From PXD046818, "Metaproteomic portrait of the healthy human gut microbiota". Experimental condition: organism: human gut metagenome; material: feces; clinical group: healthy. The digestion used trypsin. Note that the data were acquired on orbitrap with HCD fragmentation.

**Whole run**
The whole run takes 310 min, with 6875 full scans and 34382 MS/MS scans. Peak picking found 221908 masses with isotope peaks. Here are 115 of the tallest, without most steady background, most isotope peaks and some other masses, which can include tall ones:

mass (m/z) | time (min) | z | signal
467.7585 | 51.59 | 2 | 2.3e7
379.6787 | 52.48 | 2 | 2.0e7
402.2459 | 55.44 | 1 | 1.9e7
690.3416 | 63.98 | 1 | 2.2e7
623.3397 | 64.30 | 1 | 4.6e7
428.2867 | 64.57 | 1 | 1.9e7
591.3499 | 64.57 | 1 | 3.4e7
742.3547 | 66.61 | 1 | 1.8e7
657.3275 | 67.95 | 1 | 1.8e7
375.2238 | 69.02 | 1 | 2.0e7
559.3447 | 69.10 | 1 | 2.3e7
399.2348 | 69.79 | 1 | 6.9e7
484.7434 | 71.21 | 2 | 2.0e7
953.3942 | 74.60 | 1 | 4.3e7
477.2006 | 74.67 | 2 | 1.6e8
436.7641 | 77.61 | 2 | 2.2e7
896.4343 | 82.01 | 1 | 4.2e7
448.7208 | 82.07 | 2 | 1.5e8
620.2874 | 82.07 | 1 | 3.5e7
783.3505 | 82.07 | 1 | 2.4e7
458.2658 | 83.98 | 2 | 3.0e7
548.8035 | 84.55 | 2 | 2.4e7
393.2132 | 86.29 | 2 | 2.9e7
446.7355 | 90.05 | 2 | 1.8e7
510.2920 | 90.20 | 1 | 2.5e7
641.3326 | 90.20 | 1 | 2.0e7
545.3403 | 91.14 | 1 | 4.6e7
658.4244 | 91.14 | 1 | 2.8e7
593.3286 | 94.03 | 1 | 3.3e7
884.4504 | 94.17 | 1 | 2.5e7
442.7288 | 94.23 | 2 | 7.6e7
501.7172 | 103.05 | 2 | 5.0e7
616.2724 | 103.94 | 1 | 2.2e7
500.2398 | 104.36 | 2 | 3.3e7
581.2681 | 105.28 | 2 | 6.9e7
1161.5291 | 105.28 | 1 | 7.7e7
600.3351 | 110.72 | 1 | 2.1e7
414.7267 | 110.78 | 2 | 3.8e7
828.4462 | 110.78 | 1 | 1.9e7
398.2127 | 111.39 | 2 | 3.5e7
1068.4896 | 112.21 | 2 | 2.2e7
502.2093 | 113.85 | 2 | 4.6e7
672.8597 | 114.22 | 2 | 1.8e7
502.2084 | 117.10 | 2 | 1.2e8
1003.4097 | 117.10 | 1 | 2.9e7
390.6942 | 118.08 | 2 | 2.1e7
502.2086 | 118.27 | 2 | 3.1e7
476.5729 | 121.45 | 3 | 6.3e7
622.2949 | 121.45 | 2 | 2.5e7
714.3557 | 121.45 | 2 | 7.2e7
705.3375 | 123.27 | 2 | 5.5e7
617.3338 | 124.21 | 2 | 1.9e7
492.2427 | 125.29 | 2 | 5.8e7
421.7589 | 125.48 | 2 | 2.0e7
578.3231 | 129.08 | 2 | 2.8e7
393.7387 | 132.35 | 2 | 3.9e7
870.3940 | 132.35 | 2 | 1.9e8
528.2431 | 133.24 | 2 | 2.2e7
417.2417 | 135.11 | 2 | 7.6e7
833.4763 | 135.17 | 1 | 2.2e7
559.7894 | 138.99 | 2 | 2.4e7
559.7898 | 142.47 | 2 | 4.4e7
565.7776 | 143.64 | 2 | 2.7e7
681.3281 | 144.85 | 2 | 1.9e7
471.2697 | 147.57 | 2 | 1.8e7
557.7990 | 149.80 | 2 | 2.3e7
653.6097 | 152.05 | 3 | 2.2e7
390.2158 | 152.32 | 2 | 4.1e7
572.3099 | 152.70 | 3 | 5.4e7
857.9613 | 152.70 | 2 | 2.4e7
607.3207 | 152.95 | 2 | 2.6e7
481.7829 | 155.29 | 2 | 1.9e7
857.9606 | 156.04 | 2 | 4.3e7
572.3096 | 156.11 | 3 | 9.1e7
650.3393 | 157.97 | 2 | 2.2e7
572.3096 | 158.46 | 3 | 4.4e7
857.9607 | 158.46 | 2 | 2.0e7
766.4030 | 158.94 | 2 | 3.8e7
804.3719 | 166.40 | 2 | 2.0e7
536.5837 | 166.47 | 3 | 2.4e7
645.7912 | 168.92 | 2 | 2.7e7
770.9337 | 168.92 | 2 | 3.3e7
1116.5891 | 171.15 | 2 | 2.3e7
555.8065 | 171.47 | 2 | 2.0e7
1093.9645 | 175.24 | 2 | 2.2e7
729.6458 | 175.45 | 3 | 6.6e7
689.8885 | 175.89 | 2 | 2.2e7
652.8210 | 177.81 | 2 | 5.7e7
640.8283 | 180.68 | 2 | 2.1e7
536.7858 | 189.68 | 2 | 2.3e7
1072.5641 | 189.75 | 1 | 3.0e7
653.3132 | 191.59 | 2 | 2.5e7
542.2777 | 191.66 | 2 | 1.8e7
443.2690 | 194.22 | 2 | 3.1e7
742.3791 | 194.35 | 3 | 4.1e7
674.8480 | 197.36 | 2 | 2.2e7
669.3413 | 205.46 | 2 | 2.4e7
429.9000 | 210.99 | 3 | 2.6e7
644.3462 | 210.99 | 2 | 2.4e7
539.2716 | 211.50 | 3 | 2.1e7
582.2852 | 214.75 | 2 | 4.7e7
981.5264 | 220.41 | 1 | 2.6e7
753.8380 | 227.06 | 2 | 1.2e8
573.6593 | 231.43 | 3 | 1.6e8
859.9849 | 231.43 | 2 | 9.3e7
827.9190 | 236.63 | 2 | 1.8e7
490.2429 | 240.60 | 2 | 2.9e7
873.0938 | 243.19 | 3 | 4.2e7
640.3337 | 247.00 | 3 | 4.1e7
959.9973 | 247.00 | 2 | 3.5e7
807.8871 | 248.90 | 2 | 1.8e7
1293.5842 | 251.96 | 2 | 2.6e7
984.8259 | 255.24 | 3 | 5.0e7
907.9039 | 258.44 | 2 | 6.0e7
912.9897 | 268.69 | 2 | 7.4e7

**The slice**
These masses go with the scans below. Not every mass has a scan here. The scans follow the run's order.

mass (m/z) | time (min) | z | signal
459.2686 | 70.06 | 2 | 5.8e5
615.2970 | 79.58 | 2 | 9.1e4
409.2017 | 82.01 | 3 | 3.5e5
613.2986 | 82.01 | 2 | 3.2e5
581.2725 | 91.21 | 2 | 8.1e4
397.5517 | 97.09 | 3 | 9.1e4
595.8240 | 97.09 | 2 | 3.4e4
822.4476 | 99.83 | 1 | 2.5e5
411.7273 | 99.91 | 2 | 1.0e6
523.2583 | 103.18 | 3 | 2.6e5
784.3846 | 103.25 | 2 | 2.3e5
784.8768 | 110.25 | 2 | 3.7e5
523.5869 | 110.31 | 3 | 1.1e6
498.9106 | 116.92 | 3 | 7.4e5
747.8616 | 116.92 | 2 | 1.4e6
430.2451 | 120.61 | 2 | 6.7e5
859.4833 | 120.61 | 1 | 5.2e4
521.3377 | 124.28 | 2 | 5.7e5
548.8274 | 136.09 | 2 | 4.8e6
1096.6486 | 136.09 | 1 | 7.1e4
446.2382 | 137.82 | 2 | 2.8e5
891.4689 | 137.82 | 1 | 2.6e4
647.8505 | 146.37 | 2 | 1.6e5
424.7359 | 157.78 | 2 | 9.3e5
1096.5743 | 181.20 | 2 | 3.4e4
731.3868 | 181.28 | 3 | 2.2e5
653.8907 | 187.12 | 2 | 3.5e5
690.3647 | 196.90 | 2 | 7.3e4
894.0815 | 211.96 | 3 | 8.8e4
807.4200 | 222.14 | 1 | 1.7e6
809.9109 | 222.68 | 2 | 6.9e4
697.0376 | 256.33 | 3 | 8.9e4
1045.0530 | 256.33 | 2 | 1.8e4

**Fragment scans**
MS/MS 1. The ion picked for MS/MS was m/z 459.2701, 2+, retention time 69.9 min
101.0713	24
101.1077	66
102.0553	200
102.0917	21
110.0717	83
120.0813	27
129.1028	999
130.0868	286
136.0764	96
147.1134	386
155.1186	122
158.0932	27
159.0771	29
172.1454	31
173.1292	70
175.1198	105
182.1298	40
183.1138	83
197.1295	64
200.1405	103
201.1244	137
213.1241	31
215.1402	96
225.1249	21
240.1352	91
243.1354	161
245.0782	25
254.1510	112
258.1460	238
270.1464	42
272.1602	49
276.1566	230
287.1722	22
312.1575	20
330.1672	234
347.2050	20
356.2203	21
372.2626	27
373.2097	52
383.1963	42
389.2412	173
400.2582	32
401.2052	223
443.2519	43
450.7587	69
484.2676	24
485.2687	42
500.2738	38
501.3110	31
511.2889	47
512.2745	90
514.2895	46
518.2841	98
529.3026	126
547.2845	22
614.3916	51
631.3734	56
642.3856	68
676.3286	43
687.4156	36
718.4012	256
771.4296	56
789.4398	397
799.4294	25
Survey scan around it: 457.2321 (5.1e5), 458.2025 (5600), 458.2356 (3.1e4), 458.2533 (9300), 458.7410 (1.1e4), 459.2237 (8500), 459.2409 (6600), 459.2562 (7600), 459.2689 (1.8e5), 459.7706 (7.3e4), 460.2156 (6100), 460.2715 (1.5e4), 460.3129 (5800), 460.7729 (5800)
Marked peaks: [(147.1134, "y1"), (276.1566, "y2"), (389.2412, "y3"), (518.2841, "y4"), (631.3734, "y5"), (718.4012, "y6"), (789.4398, "y7"), (200.1405, "b2"), (287.1722, "b3"), (400.2582, "b4"), (529.3026, "b5"), (642.3856, "b6"), (771.4296, "b7"), (129.1028, "y1-H2O"), (130.0868, "y1-NH3"), (258.1460, "y2-H2O"), (500.2738, "y4-H2O"), (182.1298, "b2-H2O"), (183.1138, "b2-NH3"), (270.1464, "b3-NH3"), (511.2889, "b5-H2O"), (512.2745, "b5-NH3"), (101.1077, "a1"), (172.1454, "a2"), (372.2626, "a4"), (614.3916, "a6"), (450.7587, "precursor-NH3++"), (159.0771, "int. AS"), (173.1292, "int. SL-CO"), (201.1244, "int. SL"), (215.1402, "int. LE-CO"), (225.1249, "int. LE-H2O"), (243.1354, "int. LE"), (254.1510, "int. ASL-H2O"), (272.1602, "int. ASL"), (312.1575, "int. SLE-H2O"), (330.1672, "int. SLE"), (356.2203, "int. LEI"), (401.2052, "int. ASLE"), (443.2519, "int. SLEI"), (102.0553, "immonium E")]
Candidate sequences:
#1 KASLEIEK, probability 95%

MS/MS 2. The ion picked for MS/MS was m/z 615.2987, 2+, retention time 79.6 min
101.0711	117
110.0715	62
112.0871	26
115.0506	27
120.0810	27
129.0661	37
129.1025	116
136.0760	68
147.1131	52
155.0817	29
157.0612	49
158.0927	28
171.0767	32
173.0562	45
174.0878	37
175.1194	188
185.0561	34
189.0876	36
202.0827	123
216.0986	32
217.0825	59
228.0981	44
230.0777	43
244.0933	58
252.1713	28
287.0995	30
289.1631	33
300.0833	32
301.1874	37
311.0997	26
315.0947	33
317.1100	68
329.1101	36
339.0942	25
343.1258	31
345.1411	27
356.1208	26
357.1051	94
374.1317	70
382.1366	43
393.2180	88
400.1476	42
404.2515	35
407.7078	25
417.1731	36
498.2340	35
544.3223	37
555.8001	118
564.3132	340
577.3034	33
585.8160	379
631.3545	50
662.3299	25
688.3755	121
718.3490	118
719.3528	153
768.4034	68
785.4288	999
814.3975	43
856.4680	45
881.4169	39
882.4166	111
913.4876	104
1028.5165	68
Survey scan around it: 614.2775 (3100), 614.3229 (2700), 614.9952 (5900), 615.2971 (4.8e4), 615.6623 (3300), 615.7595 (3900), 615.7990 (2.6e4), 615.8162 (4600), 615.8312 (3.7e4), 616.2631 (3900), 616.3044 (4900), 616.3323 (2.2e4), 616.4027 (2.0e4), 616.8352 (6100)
Marked peaks: [(175.1194, "y1"), (544.3223, "y5"), (631.3545, "y6"), (688.3755, "y7"), (785.4288, "y8"), (393.2180, "y8++"), (856.4680, "y9"), (913.4876, "y10"), (1028.5165, "y11"), (202.0827, "b2"), (317.1100, "b3"), (374.1317, "b4"), (158.0927, "y1-NH3"), (768.4034, "y8-NH3"), (185.0561, "b2-NH3"), (300.0833, "b3-NH3"), (356.1208, "b4-H2O"), (357.1051, "b4-NH3"), (174.0878, "a2"), (129.0661, "int. GA"), (155.0817, "int. PG"), (173.0562, "int. DG"), (216.0986, "int. SGA"), (230.0777, "int. ND"), (244.0933, "int. DGA"), (287.0995, "int. NDG"), (498.2340, "int. PGSGAQ"), (101.0711, "immonium Q"), (112.0871, "immonium R-NH3")]
Candidate sequences:
#1 SNDGAPGSGAQIR, probability 99%

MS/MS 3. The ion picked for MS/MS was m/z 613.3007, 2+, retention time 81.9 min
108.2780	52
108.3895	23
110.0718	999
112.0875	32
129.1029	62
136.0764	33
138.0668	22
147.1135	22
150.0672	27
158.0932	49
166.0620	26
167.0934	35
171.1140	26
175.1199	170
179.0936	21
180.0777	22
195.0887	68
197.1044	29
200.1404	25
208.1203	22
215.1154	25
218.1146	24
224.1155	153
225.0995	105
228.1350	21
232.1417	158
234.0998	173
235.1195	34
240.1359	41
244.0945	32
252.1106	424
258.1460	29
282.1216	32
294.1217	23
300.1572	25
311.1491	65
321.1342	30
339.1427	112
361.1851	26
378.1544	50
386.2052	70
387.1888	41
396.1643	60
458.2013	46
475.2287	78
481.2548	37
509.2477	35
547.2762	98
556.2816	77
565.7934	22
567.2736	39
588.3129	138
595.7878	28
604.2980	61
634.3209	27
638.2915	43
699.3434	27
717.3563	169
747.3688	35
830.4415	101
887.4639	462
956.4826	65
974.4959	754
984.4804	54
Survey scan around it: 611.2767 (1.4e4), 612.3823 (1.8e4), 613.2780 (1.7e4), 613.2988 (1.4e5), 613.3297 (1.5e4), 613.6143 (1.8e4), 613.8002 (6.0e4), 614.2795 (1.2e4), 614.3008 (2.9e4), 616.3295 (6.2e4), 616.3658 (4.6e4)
Marked peaks: [(175.1199, "y1"), (232.1417, "y2"), (361.1851, "y3"), (475.2287, "y4"), (588.3129, "y5"), (717.3563, "y6"), (830.4415, "y7"), (887.4639, "y8"), (974.4959, "y9"), (556.2816, "y10++"), (252.1106, "b3"), (339.1427, "b4"), (396.1643, "b5"), (509.2477, "b6"), (638.2915, "b7"), (158.0932, "y1-NH3"), (215.1154, "y2-NH3"), (458.2013, "y4-NH3"), (699.3434, "y6-H2O"), (956.4826, "y9-H2O"), (547.2762, "y10-H2O++"), (234.0998, "b3-H2O"), (321.1342, "b4-H2O"), (378.1544, "b5-H2O"), (224.1155, "a3"), (311.1491, "a4"), (481.2548, "a6"), (604.2980, "precursor-H2O++"), (167.0934, "int. GH-CO"), (171.1140, "int. GL"), (195.0887, "int. GH"), (197.1044, "int. HS-CO"), (200.1404, "int. IN-CO"), (225.0995, "int. HS"), (228.1350, "int. IN"), (240.1359, "int. SGL-H2O"), (244.0945, "int. NE"), (258.1460, "int. SGL"), (282.1216, "int. GHS"), (300.1572, "int. GLE"), (387.1888, "int. SGLE"), (110.0718, "immonium H"), (112.0875, "immonium R-NH3")]
Candidate sequences:
#1 GGHSGLEINEGR, probability 99%

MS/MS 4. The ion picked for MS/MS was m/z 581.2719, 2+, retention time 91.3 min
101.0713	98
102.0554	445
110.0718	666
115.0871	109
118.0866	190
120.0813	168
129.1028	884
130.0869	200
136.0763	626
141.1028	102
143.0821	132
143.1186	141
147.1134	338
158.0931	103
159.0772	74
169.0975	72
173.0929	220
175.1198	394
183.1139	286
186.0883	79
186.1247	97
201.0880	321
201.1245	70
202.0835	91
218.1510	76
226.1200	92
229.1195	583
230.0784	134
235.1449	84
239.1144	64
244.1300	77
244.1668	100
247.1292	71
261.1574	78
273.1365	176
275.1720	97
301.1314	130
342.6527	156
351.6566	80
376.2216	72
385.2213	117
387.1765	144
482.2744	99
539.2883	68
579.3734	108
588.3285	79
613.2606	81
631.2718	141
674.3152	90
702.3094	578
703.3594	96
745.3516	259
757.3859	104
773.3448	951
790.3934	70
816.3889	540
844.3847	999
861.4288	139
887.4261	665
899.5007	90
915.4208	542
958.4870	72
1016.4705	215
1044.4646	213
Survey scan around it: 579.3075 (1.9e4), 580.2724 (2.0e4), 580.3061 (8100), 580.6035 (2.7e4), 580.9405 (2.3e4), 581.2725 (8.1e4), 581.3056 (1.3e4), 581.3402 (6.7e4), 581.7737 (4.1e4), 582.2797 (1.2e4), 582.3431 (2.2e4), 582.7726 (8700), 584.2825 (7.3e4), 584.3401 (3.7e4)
Marked peaks: [(118.0866, "y1"), (247.1292, "y2"), (631.2718, "b5"), (702.3094, "b6"), (351.6566, "b6++"), (773.3448, "b7"), (387.1765, "b7++"), (844.3847, "b8"), (915.4208, "b9"), (1044.4646, "b10"), (229.1195, "y2-H2O"), (613.2606, "b5-H2O"), (342.6527, "b6-H2O++"), (674.3152, "a6"), (745.3516, "a7"), (816.3889, "a8"), (887.4261, "a9"), (1016.4705, "a10"), (102.0554, "immonium E")]
Candidate sequences:
#1 REEESAAAAEV, probability 99%

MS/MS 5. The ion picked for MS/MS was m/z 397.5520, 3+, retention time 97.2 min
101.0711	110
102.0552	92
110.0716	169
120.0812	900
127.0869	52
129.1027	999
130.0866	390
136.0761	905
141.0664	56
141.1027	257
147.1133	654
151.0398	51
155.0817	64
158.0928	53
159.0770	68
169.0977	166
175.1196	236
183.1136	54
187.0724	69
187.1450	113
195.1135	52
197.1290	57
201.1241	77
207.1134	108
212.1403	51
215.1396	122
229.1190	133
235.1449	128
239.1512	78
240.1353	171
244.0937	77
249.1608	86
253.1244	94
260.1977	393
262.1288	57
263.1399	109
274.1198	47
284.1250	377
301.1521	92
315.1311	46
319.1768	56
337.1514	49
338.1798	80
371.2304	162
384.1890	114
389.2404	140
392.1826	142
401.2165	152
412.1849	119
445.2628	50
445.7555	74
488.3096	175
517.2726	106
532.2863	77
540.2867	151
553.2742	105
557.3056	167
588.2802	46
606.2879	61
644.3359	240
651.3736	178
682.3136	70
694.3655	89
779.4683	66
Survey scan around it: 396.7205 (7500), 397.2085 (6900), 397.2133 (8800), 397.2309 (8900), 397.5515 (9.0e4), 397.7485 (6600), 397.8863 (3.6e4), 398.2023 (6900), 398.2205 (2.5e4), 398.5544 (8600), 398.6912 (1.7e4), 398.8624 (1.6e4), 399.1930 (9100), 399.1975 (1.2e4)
Marked peaks: [(147.1133, "y1"), (260.1977, "y2"), (389.2404, "y3"), (488.3096, "y4"), (651.3736, "y5"), (779.4683, "y6"), (169.0977, "b2"), (284.1250, "b3"), (412.1849, "b4"), (129.1027, "y1-H2O"), (130.0866, "y1-NH3"), (371.2304, "y3-H2O"), (445.2628, "y7-H2O++"), (445.7555, "y7-NH3++"), (262.1288, "b5-NH3++"), (141.1027, "a2"), (384.1890, "a4"), (159.0770, "int. AD-CO"), (187.0724, "int. AD"), (201.1241, "int. VE-CO"), (229.1190, "int. VE"), (235.1449, "int. YV-CO"), (244.0937, "int. DQ"), (263.1399, "int. YV"), (315.1311, "int. ADQ"), (392.1826, "int. YVE"), (101.0711, "immonium Q"), (102.0552, "immonium E"), (136.0761, "immonium Y")]
Candidate sequences:
#1 PADQKYVELK, probability 99%

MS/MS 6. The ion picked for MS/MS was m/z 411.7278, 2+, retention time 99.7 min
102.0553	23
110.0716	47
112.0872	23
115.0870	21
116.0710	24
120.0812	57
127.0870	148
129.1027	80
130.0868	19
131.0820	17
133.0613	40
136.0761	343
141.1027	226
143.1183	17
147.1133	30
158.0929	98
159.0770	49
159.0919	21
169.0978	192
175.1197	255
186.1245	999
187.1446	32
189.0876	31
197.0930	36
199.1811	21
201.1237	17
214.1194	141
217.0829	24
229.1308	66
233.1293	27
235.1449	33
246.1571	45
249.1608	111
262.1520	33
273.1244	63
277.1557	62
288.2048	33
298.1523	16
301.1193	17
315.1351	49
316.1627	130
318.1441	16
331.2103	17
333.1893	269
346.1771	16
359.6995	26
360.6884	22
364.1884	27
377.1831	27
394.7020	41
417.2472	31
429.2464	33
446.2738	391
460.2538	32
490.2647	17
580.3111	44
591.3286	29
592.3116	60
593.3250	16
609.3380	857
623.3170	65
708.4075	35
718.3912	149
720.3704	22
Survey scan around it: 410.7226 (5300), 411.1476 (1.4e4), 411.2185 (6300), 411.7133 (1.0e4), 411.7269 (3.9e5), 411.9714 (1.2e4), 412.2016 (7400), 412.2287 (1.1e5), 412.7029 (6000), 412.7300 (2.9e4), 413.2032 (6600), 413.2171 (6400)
Marked peaks: [(175.1197, "y1"), (246.1571, "y2"), (333.1893, "y3"), (446.2738, "y4"), (609.3380, "y5"), (708.4075, "y6"), (214.1194, "b2"), (377.1831, "b3"), (490.2647, "b4"), (158.0929, "y1-NH3"), (229.1308, "y2-NH3"), (316.1627, "y3-NH3"), (429.2464, "y4-NH3"), (591.3286, "y5-H2O"), (592.3116, "y5-NH3"), (197.0930, "b2-NH3"), (186.1245, "a2"), (131.0820, "int. SA-CO"), (159.0770, "int. SA"), (201.1237, "int. LS"), (249.1608, "int. YL-CO"), (277.1557, "int. YL"), (346.1771, "int. YLS-H2O"), (364.1884, "int. YLS"), (112.0872, "immonium R-NH3"), (136.0761, "immonium Y")]
Candidate sequences:
#1 NVYLSAR, probability 99%

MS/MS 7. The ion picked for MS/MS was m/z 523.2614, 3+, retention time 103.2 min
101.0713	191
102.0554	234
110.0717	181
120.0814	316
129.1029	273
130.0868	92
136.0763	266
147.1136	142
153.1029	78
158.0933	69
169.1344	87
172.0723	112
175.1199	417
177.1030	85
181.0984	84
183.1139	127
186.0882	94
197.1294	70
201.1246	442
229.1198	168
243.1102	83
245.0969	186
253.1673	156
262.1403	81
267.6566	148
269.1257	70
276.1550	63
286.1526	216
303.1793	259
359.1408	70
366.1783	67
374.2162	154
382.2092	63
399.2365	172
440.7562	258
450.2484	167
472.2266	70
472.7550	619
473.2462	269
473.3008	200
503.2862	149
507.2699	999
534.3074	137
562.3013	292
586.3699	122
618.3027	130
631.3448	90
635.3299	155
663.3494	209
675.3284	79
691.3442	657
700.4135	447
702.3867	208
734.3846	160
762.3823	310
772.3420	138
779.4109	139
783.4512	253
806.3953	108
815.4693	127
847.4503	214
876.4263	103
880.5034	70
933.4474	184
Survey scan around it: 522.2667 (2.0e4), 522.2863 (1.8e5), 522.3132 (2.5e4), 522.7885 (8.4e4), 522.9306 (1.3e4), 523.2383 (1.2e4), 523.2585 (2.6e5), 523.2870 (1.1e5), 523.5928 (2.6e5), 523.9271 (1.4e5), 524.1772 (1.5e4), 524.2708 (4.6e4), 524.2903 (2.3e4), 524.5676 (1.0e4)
Marked peaks: [(175.1199, "y1"), (303.1793, "y2"), (450.2484, "y3"), (507.2699, "y4"), (635.3299, "y5"), (806.3953, "y7"), (399.2365, "b3"), (562.3013, "b4"), (691.3442, "b5"), (762.3823, "b6"), (876.4263, "b7"), (933.4474, "b8"), (158.0933, "y1-NH3"), (286.1526, "y2-NH3"), (618.3027, "y5-NH3"), (675.3284, "y6-NH3"), (253.1673, "b2-NH3"), (382.2092, "b3-NH3"), (534.3074, "a4"), (663.3494, "a5"), (734.3846, "a6"), (172.0723, "int. NG"), (186.0882, "int. AN"), (243.1102, "int. ANG"), (101.0713, "immonium Q"), (102.0554, "immonium E"), (120.0814, "immonium F"), (136.0763, "immonium Y")]
Candidate sequences:
#1 LREYEANGQGFQR, probability 99%

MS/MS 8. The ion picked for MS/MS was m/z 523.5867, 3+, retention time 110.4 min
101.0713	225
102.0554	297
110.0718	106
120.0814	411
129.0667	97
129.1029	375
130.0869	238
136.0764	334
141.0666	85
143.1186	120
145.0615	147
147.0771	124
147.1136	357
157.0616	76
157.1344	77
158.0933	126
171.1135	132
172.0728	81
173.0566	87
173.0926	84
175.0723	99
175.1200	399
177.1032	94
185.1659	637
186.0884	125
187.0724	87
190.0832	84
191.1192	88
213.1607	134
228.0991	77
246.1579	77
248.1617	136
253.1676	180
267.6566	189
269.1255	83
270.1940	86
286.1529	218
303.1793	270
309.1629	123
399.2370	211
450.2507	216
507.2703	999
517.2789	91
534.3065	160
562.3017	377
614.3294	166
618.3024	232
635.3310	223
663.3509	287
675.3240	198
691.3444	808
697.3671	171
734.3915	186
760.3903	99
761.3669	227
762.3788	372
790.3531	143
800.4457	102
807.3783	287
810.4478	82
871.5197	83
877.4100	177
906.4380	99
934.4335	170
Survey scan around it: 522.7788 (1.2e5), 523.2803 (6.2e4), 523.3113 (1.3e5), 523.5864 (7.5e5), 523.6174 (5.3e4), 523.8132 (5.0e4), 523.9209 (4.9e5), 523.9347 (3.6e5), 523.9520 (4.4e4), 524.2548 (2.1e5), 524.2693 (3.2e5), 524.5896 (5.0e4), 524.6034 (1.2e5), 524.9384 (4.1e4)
Against scan 7, the neutral mass is about 0.98 Da heavier. The peaks in common include that scan's b4, b5, b6, y1, y2, y3, y4 and y5. Moved by the same mass: that scan's b7 to 877.4100, b8 to 934.4335, y7 to 807.3783.
Marked peaks: [(175.1200, "y1"), (303.1793, "y2"), (450.2507, "y3"), (507.2703, "y4"), (635.3310, "y5"), (807.3783, "y7"), (270.1940, "b2"), (399.2370, "b3"), (562.3017, "b4"), (691.3444, "b5"), (762.3788, "b6"), (877.4100, "b7"), (934.4335, "b8"), (158.0933, "y1-NH3"), (286.1529, "y2-NH3"), (618.3024, "y5-NH3"), (675.3240, "y6-NH3"), (790.3531, "y7-NH3"), (253.1676, "b2-NH3"), (191.1192, "b3-H2O++"), (534.3065, "a4"), (663.3509, "a5"), (734.3915, "a6"), (906.4380, "a8"), (145.0615, "int. N[Deamidated]G-CO"), (173.0566, "int. N[Deamidated]G"), (186.0884, "int. GQ"), (187.0724, "int. AN[Deamidated]"), (101.0713, "immonium Q"), (102.0554, "immonium E"), (120.0814, "immonium F"), (136.0764, "immonium Y")]
Candidate sequences:
#1 LREYEAN[Deamidated]GQGFQR, probability 99%

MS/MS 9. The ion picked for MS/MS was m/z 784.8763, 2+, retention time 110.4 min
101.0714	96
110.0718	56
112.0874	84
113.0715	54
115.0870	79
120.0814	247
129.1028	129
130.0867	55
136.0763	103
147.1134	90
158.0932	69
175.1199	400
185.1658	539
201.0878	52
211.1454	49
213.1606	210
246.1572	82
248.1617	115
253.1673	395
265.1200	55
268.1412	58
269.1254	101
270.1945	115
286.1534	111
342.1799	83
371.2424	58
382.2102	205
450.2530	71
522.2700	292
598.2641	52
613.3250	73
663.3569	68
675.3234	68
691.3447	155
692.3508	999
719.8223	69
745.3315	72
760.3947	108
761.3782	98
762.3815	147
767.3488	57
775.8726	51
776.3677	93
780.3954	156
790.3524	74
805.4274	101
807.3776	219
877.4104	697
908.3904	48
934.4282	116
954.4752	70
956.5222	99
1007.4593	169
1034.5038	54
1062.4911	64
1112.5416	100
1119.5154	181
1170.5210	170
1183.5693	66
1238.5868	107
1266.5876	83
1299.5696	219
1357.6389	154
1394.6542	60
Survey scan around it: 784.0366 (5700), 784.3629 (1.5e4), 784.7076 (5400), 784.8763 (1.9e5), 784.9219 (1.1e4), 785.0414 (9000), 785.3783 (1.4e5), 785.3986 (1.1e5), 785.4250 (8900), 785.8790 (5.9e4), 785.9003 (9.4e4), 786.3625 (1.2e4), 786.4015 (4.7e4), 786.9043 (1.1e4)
Same neutral mass as scan 8, at another charge and at about the same time. The peaks in common include that scan's b2, b5, b6, b7, b8, y1, y3 and y7.
Marked peaks: [(175.1199, "y1"), (450.2530, "y3"), (692.3508, "y6"), (807.3776, "y7"), (1007.4593, "y9"), (1170.5210, "y10"), (1299.5696, "y11"), (270.1945, "b2"), (691.3447, "b5"), (762.3815, "b6"), (877.4104, "b7"), (934.4282, "b8"), (1062.4911, "b9"), (1119.5154, "b10"), (1266.5876, "b11"), (1394.6542, "b12"), (158.0932, "y1-NH3"), (286.1534, "y2-NH3"), (675.3234, "y6-NH3"), (790.3524, "y7-NH3"), (719.8223, "y12-NH3++"), (253.1673, "b2-NH3"), (382.2102, "b3-NH3"), (371.2424, "a3"), (1238.5868, "a11"), (775.8726, "precursor-H2O++"), (776.3677, "precursor-NH3++"), (201.0878, "int. EA"), (101.0714, "immonium Q"), (112.0874, "immonium R-NH3"), (120.0814, "immonium F"), (136.0763, "immonium Y")]
Candidate sequences:
#1 LREYEAN[Deamidated]GQGFQR, probability 99%

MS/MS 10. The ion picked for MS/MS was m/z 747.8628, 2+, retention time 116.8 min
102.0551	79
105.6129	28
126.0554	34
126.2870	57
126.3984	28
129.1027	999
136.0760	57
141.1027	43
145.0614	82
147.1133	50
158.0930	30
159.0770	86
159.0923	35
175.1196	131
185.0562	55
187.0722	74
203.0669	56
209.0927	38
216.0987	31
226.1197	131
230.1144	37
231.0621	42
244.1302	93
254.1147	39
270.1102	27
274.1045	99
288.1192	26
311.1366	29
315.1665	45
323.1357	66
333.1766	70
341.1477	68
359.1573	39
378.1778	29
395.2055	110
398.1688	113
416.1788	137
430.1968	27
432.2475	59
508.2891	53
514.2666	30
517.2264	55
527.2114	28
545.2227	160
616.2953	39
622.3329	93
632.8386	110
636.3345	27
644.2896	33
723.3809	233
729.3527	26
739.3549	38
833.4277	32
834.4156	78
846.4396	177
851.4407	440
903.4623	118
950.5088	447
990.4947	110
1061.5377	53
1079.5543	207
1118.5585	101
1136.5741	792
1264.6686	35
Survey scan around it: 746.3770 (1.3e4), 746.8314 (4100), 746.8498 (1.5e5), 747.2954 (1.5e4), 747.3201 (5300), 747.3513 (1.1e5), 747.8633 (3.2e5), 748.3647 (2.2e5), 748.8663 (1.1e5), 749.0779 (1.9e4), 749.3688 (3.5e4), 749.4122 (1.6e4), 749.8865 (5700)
Marked peaks: [(175.1196, "y1"), (395.2055, "y3"), (508.2891, "y4"), (622.3329, "y5"), (723.3809, "y6"), (851.4407, "y7"), (950.5088, "y8"), (1079.5543, "y9"), (1136.5741, "y10"), (1264.6686, "y11"), (632.8386, "y11++"), (231.0621, "b2"), (359.1573, "b3"), (416.1788, "b4"), (545.2227, "b5"), (644.2896, "b6"), (158.0930, "y1-NH3"), (378.1778, "y3-NH3"), (833.4277, "y7-H2O"), (834.4156, "y7-NH3"), (1061.5377, "y9-H2O"), (1118.5585, "y10-H2O"), (341.1477, "b3-H2O"), (398.1688, "b4-H2O"), (527.2114, "b5-H2O"), (203.0669, "a2"), (517.2264, "a5"), (616.2953, "a6"), (739.3549, "precursor-NH3++"), (159.0770, "int. GE-CO"), (187.0722, "int. GE"), (216.0987, "int. TN"), (230.1144, "int. QT"), (244.1302, "int. DK"), (315.1665, "int. KGE"), (430.1968, "int. DKGE"), (102.0551, "immonium E"), (136.0760, "immonium Y")]
Candidate sequences:
#1 DDKGEVQTNLGYR, probability 99%

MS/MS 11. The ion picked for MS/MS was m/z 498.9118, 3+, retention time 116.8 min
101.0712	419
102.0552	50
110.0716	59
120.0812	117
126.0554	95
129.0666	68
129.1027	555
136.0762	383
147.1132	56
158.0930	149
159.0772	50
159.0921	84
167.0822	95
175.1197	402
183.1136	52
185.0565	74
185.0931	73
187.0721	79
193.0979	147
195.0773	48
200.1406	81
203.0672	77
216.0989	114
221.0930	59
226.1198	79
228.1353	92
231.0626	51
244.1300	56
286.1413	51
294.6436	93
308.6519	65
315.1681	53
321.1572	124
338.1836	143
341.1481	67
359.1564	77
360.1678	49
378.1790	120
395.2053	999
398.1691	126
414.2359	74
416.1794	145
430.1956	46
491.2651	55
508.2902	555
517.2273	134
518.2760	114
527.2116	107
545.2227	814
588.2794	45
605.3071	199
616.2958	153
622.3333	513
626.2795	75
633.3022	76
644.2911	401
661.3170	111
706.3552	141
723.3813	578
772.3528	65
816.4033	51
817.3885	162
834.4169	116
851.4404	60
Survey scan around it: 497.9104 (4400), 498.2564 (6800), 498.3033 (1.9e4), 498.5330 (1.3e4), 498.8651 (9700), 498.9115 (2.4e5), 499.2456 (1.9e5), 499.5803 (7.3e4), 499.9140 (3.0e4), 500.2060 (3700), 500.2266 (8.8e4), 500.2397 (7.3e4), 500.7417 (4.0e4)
Same neutral mass as scan 10, in a different charge state and at about the same time. Shared peaks include scan 10's b5, b6, y1, y3, y4, y5, y6 and y7.
Marked peaks: [(175.1197, "y1"), (338.1836, "y2"), (395.2053, "y3"), (508.2902, "y4"), (622.3333, "y5"), (723.3813, "y6"), (851.4404, "y7"), (231.0626, "b2"), (359.1564, "b3"), (416.1794, "b4"), (545.2227, "b5"), (644.2911, "b6"), (772.3528, "b7"), (158.0930, "y1-NH3"), (321.1572, "y2-NH3"), (378.1790, "y3-NH3"), (491.2651, "y4-NH3"), (605.3071, "y5-NH3"), (706.3552, "y6-NH3"), (834.4169, "y7-NH3"), (341.1481, "b3-H2O"), (398.1691, "b4-H2O"), (527.2116, "b5-H2O"), (626.2795, "b6-H2O"), (203.0672, "a2"), (517.2273, "a5"), (616.2958, "a6"), (159.0772, "int. GE-CO"), (187.0721, "int. GE"), (193.0979, "int. GY-CO"), (200.1406, "int. VQ-CO"), (216.0989, "int. TN"), (221.0930, "int. GY"), (228.1353, "int. VQ"), (244.1300, "int. DK"), (286.1413, "int. GEV"), (315.1681, "int. KGE"), (414.2359, "int. KGEV"), (430.1956, "int. DKGE"), (101.0712, "immonium Q"), (102.0552, "immonium E"), (136.0762, "immonium Y")]
Candidate sequences:
#1 DDKGEVQTNLGYR, probability 99%

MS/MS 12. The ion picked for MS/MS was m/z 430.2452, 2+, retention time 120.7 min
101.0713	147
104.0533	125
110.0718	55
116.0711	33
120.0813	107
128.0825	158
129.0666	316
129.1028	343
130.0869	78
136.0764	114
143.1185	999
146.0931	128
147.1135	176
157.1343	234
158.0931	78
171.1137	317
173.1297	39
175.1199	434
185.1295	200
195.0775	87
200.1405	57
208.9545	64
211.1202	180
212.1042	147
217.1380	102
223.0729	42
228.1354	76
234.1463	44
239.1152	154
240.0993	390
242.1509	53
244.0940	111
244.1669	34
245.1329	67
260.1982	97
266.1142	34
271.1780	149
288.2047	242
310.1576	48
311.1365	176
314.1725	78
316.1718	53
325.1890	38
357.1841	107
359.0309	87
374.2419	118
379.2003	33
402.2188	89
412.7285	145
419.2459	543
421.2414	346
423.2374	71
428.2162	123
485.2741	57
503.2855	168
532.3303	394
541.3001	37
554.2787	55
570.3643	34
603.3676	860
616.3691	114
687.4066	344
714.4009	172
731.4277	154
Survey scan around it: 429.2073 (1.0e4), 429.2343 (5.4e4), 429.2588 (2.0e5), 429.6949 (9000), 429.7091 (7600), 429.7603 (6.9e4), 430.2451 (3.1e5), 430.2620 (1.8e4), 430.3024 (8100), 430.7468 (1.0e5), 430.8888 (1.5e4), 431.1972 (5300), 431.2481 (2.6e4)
Marked peaks: [(175.1199, "y1"), (288.2047, "y2"), (419.2459, "y3"), (532.3303, "y4"), (603.3676, "y5"), (731.4277, "y6"), (158.0931, "y1-NH3"), (271.1780, "y2-NH3"), (402.2188, "y3-NH3"), (714.4009, "y6-NH3"), (239.1152, "b2-H2O"), (240.0993, "b2-NH3"), (311.1365, "b3-NH3"), (423.2374, "b4-H2O"), (554.2787, "b5-H2O"), (101.0713, "a1"), (421.2414, "precursor-H2O++"), (157.1343, "int. AL-CO"), (185.1295, "int. AL"), (217.1380, "int. LM-CO"), (245.1329, "int. LM"), (316.1718, "int. ALM"), (104.0533, "immonium M")]
Candidate sequences:
#1 QQALMLR, probability 99%

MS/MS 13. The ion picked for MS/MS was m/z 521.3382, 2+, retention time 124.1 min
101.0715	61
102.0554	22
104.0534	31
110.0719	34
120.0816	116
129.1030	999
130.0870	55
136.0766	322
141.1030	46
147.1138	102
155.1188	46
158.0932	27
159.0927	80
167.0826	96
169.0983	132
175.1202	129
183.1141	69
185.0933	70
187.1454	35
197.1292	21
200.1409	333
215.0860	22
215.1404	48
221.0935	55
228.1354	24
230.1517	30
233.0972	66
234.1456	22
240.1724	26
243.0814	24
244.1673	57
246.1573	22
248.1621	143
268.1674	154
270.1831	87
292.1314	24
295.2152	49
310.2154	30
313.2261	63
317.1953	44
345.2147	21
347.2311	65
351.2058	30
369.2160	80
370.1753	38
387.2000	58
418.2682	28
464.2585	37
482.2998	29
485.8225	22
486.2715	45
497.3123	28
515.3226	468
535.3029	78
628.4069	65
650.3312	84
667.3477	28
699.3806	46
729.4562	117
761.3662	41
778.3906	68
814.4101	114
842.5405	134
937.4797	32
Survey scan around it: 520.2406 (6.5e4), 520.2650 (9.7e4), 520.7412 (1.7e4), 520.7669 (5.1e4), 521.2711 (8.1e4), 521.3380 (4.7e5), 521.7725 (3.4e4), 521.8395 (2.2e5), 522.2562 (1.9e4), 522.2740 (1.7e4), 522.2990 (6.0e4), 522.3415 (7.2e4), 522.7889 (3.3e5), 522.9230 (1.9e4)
Marked peaks: [(147.1138, "y1"), (248.1621, "y2"), (347.2311, "y3"), (418.2682, "y4"), (515.3226, "y5"), (628.4069, "y6"), (729.4562, "y7"), (842.5405, "y8"), (485.8225, "y9++"), (200.1409, "b2"), (313.2261, "b3"), (129.1030, "y1-H2O"), (130.0870, "y1-NH3"), (230.1517, "y2-H2O"), (497.3123, "y5-H2O"), (183.1141, "b2-NH3"), (295.2152, "b3-H2O"), (268.1674, "int. PAV"), (369.2160, "int. PAVT")]
Candidate sequences:
#1 AKLTIPAVTK, probability 99%

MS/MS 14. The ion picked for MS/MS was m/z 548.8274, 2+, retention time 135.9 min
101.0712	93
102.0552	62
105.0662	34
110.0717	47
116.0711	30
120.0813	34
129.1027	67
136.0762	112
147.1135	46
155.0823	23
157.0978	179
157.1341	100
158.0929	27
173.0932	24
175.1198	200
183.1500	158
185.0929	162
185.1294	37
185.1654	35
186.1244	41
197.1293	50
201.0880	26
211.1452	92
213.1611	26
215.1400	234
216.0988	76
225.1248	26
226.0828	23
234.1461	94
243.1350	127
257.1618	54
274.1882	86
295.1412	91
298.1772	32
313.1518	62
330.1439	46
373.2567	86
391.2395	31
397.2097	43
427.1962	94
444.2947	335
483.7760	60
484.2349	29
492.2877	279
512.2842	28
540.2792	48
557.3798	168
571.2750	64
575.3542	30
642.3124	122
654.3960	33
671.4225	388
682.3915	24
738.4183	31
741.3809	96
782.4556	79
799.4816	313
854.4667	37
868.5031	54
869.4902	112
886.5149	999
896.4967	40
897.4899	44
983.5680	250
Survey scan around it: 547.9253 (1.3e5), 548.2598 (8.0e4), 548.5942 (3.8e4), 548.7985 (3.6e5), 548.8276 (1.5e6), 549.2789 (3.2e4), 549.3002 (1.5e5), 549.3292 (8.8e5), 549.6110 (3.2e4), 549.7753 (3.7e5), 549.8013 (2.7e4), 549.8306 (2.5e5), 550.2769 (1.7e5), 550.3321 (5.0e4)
Marked peaks: [(175.1198, "y1"), (274.1882, "y2"), (373.2567, "y3"), (444.2947, "y4"), (557.3798, "y5"), (671.4225, "y6"), (799.4816, "y7"), (886.5149, "y8"), (983.5680, "y9"), (492.2877, "y9++"), (211.1452, "b2"), (298.1772, "b3"), (540.2792, "b5"), (158.0929, "y1-NH3"), (257.1618, "y2-NH3"), (654.3960, "y6-NH3"), (782.4556, "y7-NH3"), (868.5031, "y8-H2O"), (869.4902, "y8-NH3"), (483.7760, "y9-NH3++"), (183.1500, "a2"), (512.2842, "a5"), (157.0978, "int. PS-CO"), (157.1341, "int. IA-CO"), (185.0929, "int. PS"), (185.1294, "int. IA"), (216.0988, "int. SQ"), (295.1412, "int. PSQ-H2O"), (313.1518, "int. PSQ"), (330.1439, "int. SQN"), (427.1962, "int. PSQN"), (101.0712, "immonium Q")]
Candidate sequences:
#1 LPSQNIAVVR, probability 99%
Likely co-fragmented peptide: ELIVASSYSK, 2+, precursor 548.80. Ions: y1 147.1135, y2 234.1461, b2 243.1350, y3 397.2097, y5 571.2750, y6 642.3124, y7 741.3809, y8 854.4667

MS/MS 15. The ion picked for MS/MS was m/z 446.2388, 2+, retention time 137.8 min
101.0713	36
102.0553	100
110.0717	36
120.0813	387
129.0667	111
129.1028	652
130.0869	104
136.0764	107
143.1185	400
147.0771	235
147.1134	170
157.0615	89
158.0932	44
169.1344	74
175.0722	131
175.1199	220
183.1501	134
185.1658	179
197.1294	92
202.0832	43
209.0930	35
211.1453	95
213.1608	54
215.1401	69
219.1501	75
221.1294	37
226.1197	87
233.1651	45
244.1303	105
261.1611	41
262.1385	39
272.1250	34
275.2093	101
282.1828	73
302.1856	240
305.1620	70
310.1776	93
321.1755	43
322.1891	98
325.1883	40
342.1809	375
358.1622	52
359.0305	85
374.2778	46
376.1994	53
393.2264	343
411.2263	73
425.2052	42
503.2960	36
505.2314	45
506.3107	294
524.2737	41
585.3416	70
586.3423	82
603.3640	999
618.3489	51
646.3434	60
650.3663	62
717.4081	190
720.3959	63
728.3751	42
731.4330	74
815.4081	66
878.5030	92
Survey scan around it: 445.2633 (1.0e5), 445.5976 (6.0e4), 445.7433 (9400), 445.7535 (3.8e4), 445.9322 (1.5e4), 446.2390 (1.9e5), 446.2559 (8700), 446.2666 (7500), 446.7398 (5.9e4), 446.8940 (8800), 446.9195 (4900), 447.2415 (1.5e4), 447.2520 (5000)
Marked peaks: [(175.1199, "y1"), (322.1891, "y2"), (393.2264, "y3"), (506.3107, "y4"), (603.3640, "y5"), (302.1856, "y5++"), (717.4081, "y6"), (175.0722, "b2"), (158.0932, "y1-NH3"), (305.1620, "y2-NH3"), (376.1994, "y3-NH3"), (586.3423, "y5-NH3"), (157.0615, "b2-H2O"), (147.0771, "a2"), (183.1501, "int. PL-CO"), (202.0832, "int. SN"), (211.1453, "int. PL"), (282.1828, "int. PLA"), (325.1883, "int. NPL"), (120.0813, "immonium F")]
Candidate sequences:
#1 SSNPLAFR, probability 99%

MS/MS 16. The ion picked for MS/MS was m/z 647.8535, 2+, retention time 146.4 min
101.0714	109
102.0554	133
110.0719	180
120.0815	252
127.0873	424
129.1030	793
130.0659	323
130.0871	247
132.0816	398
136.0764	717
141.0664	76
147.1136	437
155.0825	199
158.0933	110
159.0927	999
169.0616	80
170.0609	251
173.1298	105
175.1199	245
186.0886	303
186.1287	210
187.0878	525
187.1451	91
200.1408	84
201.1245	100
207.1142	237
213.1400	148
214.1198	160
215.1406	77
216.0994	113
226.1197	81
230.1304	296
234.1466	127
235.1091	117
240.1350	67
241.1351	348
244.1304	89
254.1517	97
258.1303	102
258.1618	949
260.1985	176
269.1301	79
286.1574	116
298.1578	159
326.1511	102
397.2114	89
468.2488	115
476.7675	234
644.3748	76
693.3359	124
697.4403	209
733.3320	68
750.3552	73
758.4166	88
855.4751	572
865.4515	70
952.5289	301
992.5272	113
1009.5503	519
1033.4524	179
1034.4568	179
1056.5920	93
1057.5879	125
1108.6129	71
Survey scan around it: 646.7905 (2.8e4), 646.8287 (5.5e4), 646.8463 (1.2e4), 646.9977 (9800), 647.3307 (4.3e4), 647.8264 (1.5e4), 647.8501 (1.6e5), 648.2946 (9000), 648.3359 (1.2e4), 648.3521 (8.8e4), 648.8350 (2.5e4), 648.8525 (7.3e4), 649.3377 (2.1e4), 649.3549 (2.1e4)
Marked peaks: [(147.1136, "y1"), (260.1985, "y2"), (644.3748, "y6"), (758.4166, "y7"), (855.4751, "y8"), (952.5289, "y9"), (476.7675, "y9++"), (1009.5503, "y10"), (1108.6129, "y11"), (286.1574, "b2"), (129.1030, "y1-H2O"), (130.0871, "y1-NH3"), (468.2488, "y9-NH3++"), (992.5272, "y10-NH3"), (258.1618, "a2"), (254.1517, "int. VGP"), (159.0927, "immonium W")]
Candidate sequences:
#1 WVGPPNNNGVIK, probability 99%

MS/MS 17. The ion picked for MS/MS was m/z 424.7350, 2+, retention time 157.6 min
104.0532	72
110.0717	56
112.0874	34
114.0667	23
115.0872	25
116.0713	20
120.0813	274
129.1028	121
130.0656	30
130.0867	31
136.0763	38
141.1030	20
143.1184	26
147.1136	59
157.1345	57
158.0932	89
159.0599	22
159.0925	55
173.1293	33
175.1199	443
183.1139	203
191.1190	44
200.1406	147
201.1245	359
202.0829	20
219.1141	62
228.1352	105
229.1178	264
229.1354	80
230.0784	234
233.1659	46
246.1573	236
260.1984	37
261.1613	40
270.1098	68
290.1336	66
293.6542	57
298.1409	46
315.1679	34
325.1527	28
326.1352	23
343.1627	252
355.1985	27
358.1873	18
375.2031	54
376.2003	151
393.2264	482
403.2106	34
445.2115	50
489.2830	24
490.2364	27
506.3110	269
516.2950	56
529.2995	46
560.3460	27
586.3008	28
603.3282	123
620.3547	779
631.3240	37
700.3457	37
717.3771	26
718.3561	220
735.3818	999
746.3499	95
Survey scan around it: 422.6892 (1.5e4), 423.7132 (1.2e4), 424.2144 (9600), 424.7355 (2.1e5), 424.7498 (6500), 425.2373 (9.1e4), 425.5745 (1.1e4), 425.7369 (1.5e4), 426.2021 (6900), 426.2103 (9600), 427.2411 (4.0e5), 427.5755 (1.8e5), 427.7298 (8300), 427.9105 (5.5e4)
Marked peaks: [(175.1199, "y1"), (246.1573, "y2"), (393.2264, "y3"), (506.3110, "y4"), (620.3547, "y5"), (735.3818, "y6"), (229.1178, "b2"), (343.1627, "b3"), (158.0932, "y1-NH3"), (376.2003, "y3-NH3"), (489.2830, "y4-NH3"), (603.3282, "y5-NH3"), (717.3771, "y6-H2O"), (718.3561, "y6-NH3"), (325.1527, "b3-H2O"), (326.1352, "b3-NH3"), (201.1245, "a2"), (315.1679, "a3"), (191.1190, "int. FA-CO"), (200.1406, "int. NL-CO"), (202.0829, "int. DN-CO"), (219.1141, "int. FA"), (228.1352, "int. NL"), (230.0784, "int. DN"), (233.1659, "int. LF-CO"), (261.1613, "int. LF"), (375.2031, "int. NLF"), (112.0874, "immonium R-NH3"), (120.0813, "immonium F")]
Candidate sequences:
#1 LDNLFAR, probability 99%

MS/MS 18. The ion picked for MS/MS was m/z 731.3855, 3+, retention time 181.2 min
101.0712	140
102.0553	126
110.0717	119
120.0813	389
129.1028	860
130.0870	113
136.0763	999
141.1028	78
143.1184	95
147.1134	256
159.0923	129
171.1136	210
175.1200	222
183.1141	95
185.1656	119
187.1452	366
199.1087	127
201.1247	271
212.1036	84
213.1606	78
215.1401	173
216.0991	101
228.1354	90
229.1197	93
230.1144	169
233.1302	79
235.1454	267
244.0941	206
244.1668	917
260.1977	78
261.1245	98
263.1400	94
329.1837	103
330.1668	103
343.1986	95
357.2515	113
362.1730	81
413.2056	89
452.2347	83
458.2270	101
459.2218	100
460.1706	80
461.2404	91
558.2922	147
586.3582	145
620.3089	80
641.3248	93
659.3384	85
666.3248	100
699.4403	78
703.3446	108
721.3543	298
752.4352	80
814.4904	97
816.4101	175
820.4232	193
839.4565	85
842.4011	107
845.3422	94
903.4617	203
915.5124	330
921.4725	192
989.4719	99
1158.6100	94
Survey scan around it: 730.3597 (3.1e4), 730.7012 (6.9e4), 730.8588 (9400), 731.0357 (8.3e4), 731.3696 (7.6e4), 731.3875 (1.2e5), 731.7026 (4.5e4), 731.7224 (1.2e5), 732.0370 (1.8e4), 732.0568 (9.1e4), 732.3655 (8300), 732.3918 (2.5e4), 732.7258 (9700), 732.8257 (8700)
Marked peaks: [(147.1134, "y1"), (244.1668, "y2"), (357.2515, "y3"), (586.3582, "y5"), (699.4403, "y6"), (915.5124, "y8"), (1158.6100, "y10"), (263.1400, "b2"), (620.3089, "b6"), (721.3543, "b7"), (820.4232, "b8"), (921.4725, "b9"), (461.2404, "b9++"), (129.1028, "y1-H2O"), (130.0870, "y1-NH3"), (703.3446, "b7-H2O"), (903.4617, "b9-H2O"), (452.2347, "b9-H2O++"), (235.1454, "a2"), (183.1141, "int. TV-H2O"), (187.1452, "int. TL-CO"), (201.1247, "int. TV"), (212.1036, "int. TQ-H2O"), (215.1401, "int. TL"), (216.0991, "int. NE-CO"), (228.1354, "int. LN"), (229.1197, "int. DL"), (230.1144, "int. TQ"), (244.0941, "int. NE"), (329.1837, "int. TLN"), (330.1668, "int. TDL"), (343.1986, "int. LTQ"), (458.2270, "int. TLNE"), (460.1706, "int. NETD"), (101.0712, "immonium Q"), (102.0553, "immonium E"), (136.0763, "immonium Y")]
Candidate sequences:
#1 VYKGGDTVTLNETDLTQIPK, probability 99%

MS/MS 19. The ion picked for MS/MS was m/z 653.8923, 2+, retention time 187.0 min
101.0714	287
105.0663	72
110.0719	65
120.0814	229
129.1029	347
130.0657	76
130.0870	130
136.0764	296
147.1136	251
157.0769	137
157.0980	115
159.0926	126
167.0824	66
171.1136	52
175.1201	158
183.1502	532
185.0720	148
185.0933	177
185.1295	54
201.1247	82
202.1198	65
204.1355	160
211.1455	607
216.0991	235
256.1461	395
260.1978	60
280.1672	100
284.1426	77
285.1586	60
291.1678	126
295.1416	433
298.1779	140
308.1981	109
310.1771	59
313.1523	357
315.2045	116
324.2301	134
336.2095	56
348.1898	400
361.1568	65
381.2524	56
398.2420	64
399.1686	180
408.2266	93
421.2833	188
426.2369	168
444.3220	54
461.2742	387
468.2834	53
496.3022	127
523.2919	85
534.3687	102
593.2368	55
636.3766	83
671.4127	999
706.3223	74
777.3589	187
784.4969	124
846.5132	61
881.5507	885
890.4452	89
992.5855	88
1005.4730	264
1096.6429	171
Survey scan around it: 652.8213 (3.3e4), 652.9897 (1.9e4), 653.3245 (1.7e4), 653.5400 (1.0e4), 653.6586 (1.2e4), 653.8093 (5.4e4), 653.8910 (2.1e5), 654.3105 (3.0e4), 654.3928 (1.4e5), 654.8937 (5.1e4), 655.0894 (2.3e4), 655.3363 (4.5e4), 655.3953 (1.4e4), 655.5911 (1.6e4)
Marked peaks: [(147.1136, "y1"), (204.1355, "y2"), (291.1678, "y3"), (348.1898, "y4"), (461.2742, "y5"), (671.4127, "y7"), (336.2095, "y7++"), (784.4969, "y8"), (881.5507, "y9"), (1096.6429, "y11"), (211.1455, "b2"), (298.1779, "b3"), (426.2369, "b4"), (523.2919, "b5"), (636.3766, "b6"), (846.5132, "b8"), (129.1029, "y1-H2O"), (130.0870, "y1-NH3"), (992.5855, "y10-NH3"), (496.3022, "y10-H2O++"), (280.1672, "b3-H2O"), (408.2266, "b4-H2O"), (183.1502, "a2"), (398.2420, "a4"), (157.0980, "int. PS-CO"), (167.0824, "int. PS-H2O"), (171.1136, "int. IG"), (185.0933, "int. PS"), (216.0991, "int. SQ"), (295.1416, "int. PSQ-H2O"), (308.1981, "int. PLP"), (313.1523, "int. PSQ"), (324.2301, "int. LPI"), (381.2524, "int. PIIG"), (421.2833, "int. PLPI"), (468.2834, "int. PIIGS"), (534.3687, "int. PLPII"), (101.0714, "immonium Q")]
Candidate sequences:
#1 LPSQPLPIIGSGK, probability 99%

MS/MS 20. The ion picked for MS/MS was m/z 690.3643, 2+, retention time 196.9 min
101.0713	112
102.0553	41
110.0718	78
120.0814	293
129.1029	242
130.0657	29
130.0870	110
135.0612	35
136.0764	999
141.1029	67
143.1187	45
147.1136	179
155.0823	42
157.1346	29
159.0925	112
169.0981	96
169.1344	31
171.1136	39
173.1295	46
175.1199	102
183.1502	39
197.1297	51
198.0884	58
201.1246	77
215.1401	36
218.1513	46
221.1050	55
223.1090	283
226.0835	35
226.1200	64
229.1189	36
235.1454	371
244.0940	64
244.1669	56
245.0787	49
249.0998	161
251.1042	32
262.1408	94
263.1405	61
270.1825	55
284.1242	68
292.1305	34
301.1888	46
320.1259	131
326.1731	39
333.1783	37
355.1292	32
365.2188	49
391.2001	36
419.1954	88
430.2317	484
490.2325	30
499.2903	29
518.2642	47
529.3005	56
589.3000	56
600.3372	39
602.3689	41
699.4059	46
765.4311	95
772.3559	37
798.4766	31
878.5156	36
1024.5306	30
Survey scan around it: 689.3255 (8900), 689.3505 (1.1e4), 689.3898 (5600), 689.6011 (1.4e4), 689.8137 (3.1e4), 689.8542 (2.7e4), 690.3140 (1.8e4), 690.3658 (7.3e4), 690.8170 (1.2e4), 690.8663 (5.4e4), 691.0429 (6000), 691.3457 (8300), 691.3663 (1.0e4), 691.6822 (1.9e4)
Marked peaks: [(147.1136, "y1"), (262.1408, "y2"), (333.1783, "y3"), (430.2317, "y4"), (529.3005, "y5"), (600.3372, "y6"), (699.4059, "y7"), (798.4766, "y8"), (263.1405, "b2"), (129.1029, "y1-H2O"), (130.0870, "y1-NH3"), (235.1454, "a2"), (141.1029, "int. PA-CO"), (143.1187, "int. VA-CO"), (169.0981, "int. PA"), (169.1344, "int. VP-CO"), (171.1136, "int. VA"), (197.1297, "int. VP"), (270.1825, "int. VVA"), (284.1242, "int. PAD"), (320.1259, "int. DGF"), (419.1954, "int. VDGF"), (120.0814, "immonium F"), (136.0764, "immonium Y")]
Candidate sequences:
#1 YVDGFVVAVPADK, probability 99%

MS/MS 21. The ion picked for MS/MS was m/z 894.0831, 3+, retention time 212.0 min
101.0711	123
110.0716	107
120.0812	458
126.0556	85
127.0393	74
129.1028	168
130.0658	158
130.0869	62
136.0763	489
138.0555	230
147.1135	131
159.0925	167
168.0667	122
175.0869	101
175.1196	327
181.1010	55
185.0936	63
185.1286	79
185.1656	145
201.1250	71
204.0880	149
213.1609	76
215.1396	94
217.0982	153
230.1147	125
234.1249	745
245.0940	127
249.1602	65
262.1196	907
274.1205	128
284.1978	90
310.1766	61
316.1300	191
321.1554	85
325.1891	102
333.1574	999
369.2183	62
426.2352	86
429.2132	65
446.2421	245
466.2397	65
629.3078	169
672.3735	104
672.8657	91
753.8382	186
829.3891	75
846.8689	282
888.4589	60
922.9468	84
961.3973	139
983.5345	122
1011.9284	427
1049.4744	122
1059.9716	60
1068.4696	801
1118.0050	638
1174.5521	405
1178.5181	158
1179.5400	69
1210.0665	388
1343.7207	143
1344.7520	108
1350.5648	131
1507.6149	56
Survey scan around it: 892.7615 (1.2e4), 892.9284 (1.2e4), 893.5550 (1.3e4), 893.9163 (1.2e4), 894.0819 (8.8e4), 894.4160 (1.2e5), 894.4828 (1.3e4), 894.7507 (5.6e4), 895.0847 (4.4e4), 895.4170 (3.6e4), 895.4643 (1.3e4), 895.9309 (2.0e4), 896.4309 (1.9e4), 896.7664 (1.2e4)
Marked peaks: [(175.1196, "y1"), (466.2397, "y4"), (629.3078, "y5"), (1350.5648, "y12"), (753.8382, "y13++"), (846.8689, "y15++"), (961.3973, "y17++"), (1011.9284, "y18++"), (1068.4696, "y19++"), (1118.0050, "y20++"), (1210.0665, "y22++"), (262.1196, "b2"), (333.1574, "b3"), (446.2421, "b4"), (321.1554, "y2-NH3"), (245.0940, "b2-NH3"), (316.1300, "b3-NH3"), (429.2132, "b4-NH3"), (234.1249, "a2"), (185.1286, "int. AL"), (185.1656, "int. LV-CO"), (213.1609, "int. LV"), (215.1396, "int. IT"), (284.1978, "int. ALV"), (120.0812, "immonium F"), (136.0763, "immonium Y")]
Candidate sequences:
#1 NFALVITNDADRGGEGYT[Formyl]EYGAYR, probability 80%

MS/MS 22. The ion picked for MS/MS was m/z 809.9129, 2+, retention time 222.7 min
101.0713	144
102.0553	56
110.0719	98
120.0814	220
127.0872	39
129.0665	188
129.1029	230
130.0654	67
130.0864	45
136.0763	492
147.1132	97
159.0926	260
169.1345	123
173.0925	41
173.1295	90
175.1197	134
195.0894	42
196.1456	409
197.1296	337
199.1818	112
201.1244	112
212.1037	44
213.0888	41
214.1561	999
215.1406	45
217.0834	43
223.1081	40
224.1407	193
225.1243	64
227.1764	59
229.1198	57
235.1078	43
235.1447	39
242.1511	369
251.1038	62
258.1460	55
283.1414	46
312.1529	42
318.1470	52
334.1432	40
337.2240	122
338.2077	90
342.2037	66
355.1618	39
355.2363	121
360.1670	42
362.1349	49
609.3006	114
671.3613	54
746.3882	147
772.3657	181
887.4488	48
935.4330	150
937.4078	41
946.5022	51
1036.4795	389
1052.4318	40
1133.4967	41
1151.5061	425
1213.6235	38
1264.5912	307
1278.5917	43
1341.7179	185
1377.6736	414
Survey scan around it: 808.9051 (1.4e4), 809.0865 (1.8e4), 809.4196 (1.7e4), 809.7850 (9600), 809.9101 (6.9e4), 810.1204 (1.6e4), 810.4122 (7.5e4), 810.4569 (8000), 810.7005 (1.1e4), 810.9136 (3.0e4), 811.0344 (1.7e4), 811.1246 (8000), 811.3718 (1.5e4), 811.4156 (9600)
Marked peaks: [(609.3006, "y5"), (772.3657, "y6"), (935.4330, "y7"), (1036.4795, "y8"), (1151.5061, "y9"), (1264.5912, "y10"), (1377.6736, "y11"), (242.1511, "b2"), (355.2363, "b3"), (1133.4967, "y9-H2O"), (224.1407, "b2-H2O"), (225.1243, "b2-NH3"), (337.2240, "b3-H2O"), (338.2077, "b3-NH3"), (101.0713, "a1"), (214.1561, "a2"), (199.1818, "int. IL-CO"), (201.1244, "int. LD-CO"), (217.0834, "int. DT"), (227.1764, "int. IL"), (229.1198, "int. LD"), (342.2037, "int. LLD"), (136.0763, "immonium Y")]
Candidate sequences:
#1 QILLDTYYGRDYV, probability 99%

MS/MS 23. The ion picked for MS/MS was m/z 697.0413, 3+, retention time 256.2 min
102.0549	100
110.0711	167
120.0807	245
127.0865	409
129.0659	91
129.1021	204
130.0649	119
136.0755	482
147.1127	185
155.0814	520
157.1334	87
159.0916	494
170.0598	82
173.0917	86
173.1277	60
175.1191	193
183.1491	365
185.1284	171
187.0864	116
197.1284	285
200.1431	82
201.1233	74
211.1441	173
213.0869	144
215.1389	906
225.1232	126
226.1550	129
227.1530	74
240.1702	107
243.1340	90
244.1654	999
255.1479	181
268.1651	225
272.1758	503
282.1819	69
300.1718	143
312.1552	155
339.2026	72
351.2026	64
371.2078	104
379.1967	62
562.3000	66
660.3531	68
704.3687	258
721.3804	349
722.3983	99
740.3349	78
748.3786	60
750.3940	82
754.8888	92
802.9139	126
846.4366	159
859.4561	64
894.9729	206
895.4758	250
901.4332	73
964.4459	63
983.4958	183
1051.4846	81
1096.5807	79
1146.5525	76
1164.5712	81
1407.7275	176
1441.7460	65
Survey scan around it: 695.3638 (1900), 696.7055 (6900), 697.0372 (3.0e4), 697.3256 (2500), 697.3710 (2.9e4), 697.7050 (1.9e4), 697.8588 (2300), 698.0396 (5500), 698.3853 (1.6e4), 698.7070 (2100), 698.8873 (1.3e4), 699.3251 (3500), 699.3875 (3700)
Marked peaks: [(147.1127, "y1"), (244.1654, "y2"), (660.3531, "y6"), (846.4366, "y7"), (983.4958, "y8"), (1096.5807, "y9"), (1407.7275, "y12"), (704.3687, "y12++"), (754.8888, "y13++"), (895.4758, "y16++"), (243.1340, "b2"), (129.1021, "y1-H2O"), (226.1550, "y2-H2O"), (225.1232, "b2-H2O"), (379.1967, "b4-H2O"), (102.0549, "a1"), (215.1389, "a2"), (268.1651, "int. IGP"), (282.1819, "int. PLA"), (312.1552, "int. PDV"), (339.2026, "int. GPLA"), (562.3000, "int. PDVLH"), (748.3786, "int. PDVLHW"), (110.0711, "immonium H"), (159.0916, "immonium W")]
Candidate sequences:
#1 EIGPLATPDVLHWTDSLPK, probability 99%

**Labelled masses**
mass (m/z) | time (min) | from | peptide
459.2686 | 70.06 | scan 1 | KASLEIEK
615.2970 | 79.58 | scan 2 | SNDGAPGSGAQIR
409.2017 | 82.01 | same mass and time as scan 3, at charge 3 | GGHSGLEINEGR
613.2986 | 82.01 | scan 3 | GGHSGLEINEGR
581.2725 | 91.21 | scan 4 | REEESAAAAEV
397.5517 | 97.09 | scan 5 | PADQKYVELK
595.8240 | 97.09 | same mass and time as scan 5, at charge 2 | PADQKYVELK
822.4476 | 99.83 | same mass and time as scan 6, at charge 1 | NVYLSAR
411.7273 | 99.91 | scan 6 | NVYLSAR
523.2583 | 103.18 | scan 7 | LREYEANGQGFQR
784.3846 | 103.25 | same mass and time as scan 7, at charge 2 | LREYEANGQGFQR
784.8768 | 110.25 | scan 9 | LREYEAN[Deamidated]GQGFQR
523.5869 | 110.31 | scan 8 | LREYEAN[Deamidated]GQGFQR
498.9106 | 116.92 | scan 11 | DDKGEVQTNLGYR
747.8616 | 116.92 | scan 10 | DDKGEVQTNLGYR
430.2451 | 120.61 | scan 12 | QQALMLR
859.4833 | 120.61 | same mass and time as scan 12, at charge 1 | QQALMLR
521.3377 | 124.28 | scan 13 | AKLTIPAVTK
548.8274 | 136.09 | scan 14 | LPSQNIAVVR
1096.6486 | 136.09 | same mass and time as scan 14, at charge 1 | LPSQNIAVVR
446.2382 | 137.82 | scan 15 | SSNPLAFR
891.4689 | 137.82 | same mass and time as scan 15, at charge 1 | SSNPLAFR
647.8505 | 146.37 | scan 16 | WVGPPNNNGVIK
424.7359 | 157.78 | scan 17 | LDNLFAR
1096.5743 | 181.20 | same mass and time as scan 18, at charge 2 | VYKGGDTVTLNETDLTQIPK
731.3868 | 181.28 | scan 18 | VYKGGDTVTLNETDLTQIPK
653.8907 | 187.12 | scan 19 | LPSQPLPIIGSGK
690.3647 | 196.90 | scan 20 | YVDGFVVAVPADK
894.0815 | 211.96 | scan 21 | NFALVITNDADRGGEGYT[Formyl]EYGAYR (uncertain)
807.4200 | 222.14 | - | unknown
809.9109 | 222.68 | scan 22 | QILLDTYYGRDYV
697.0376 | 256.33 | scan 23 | EIGPLATPDVLHWTDSLPK
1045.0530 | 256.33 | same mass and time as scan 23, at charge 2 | EIGPLATPDVLHWTDSLPK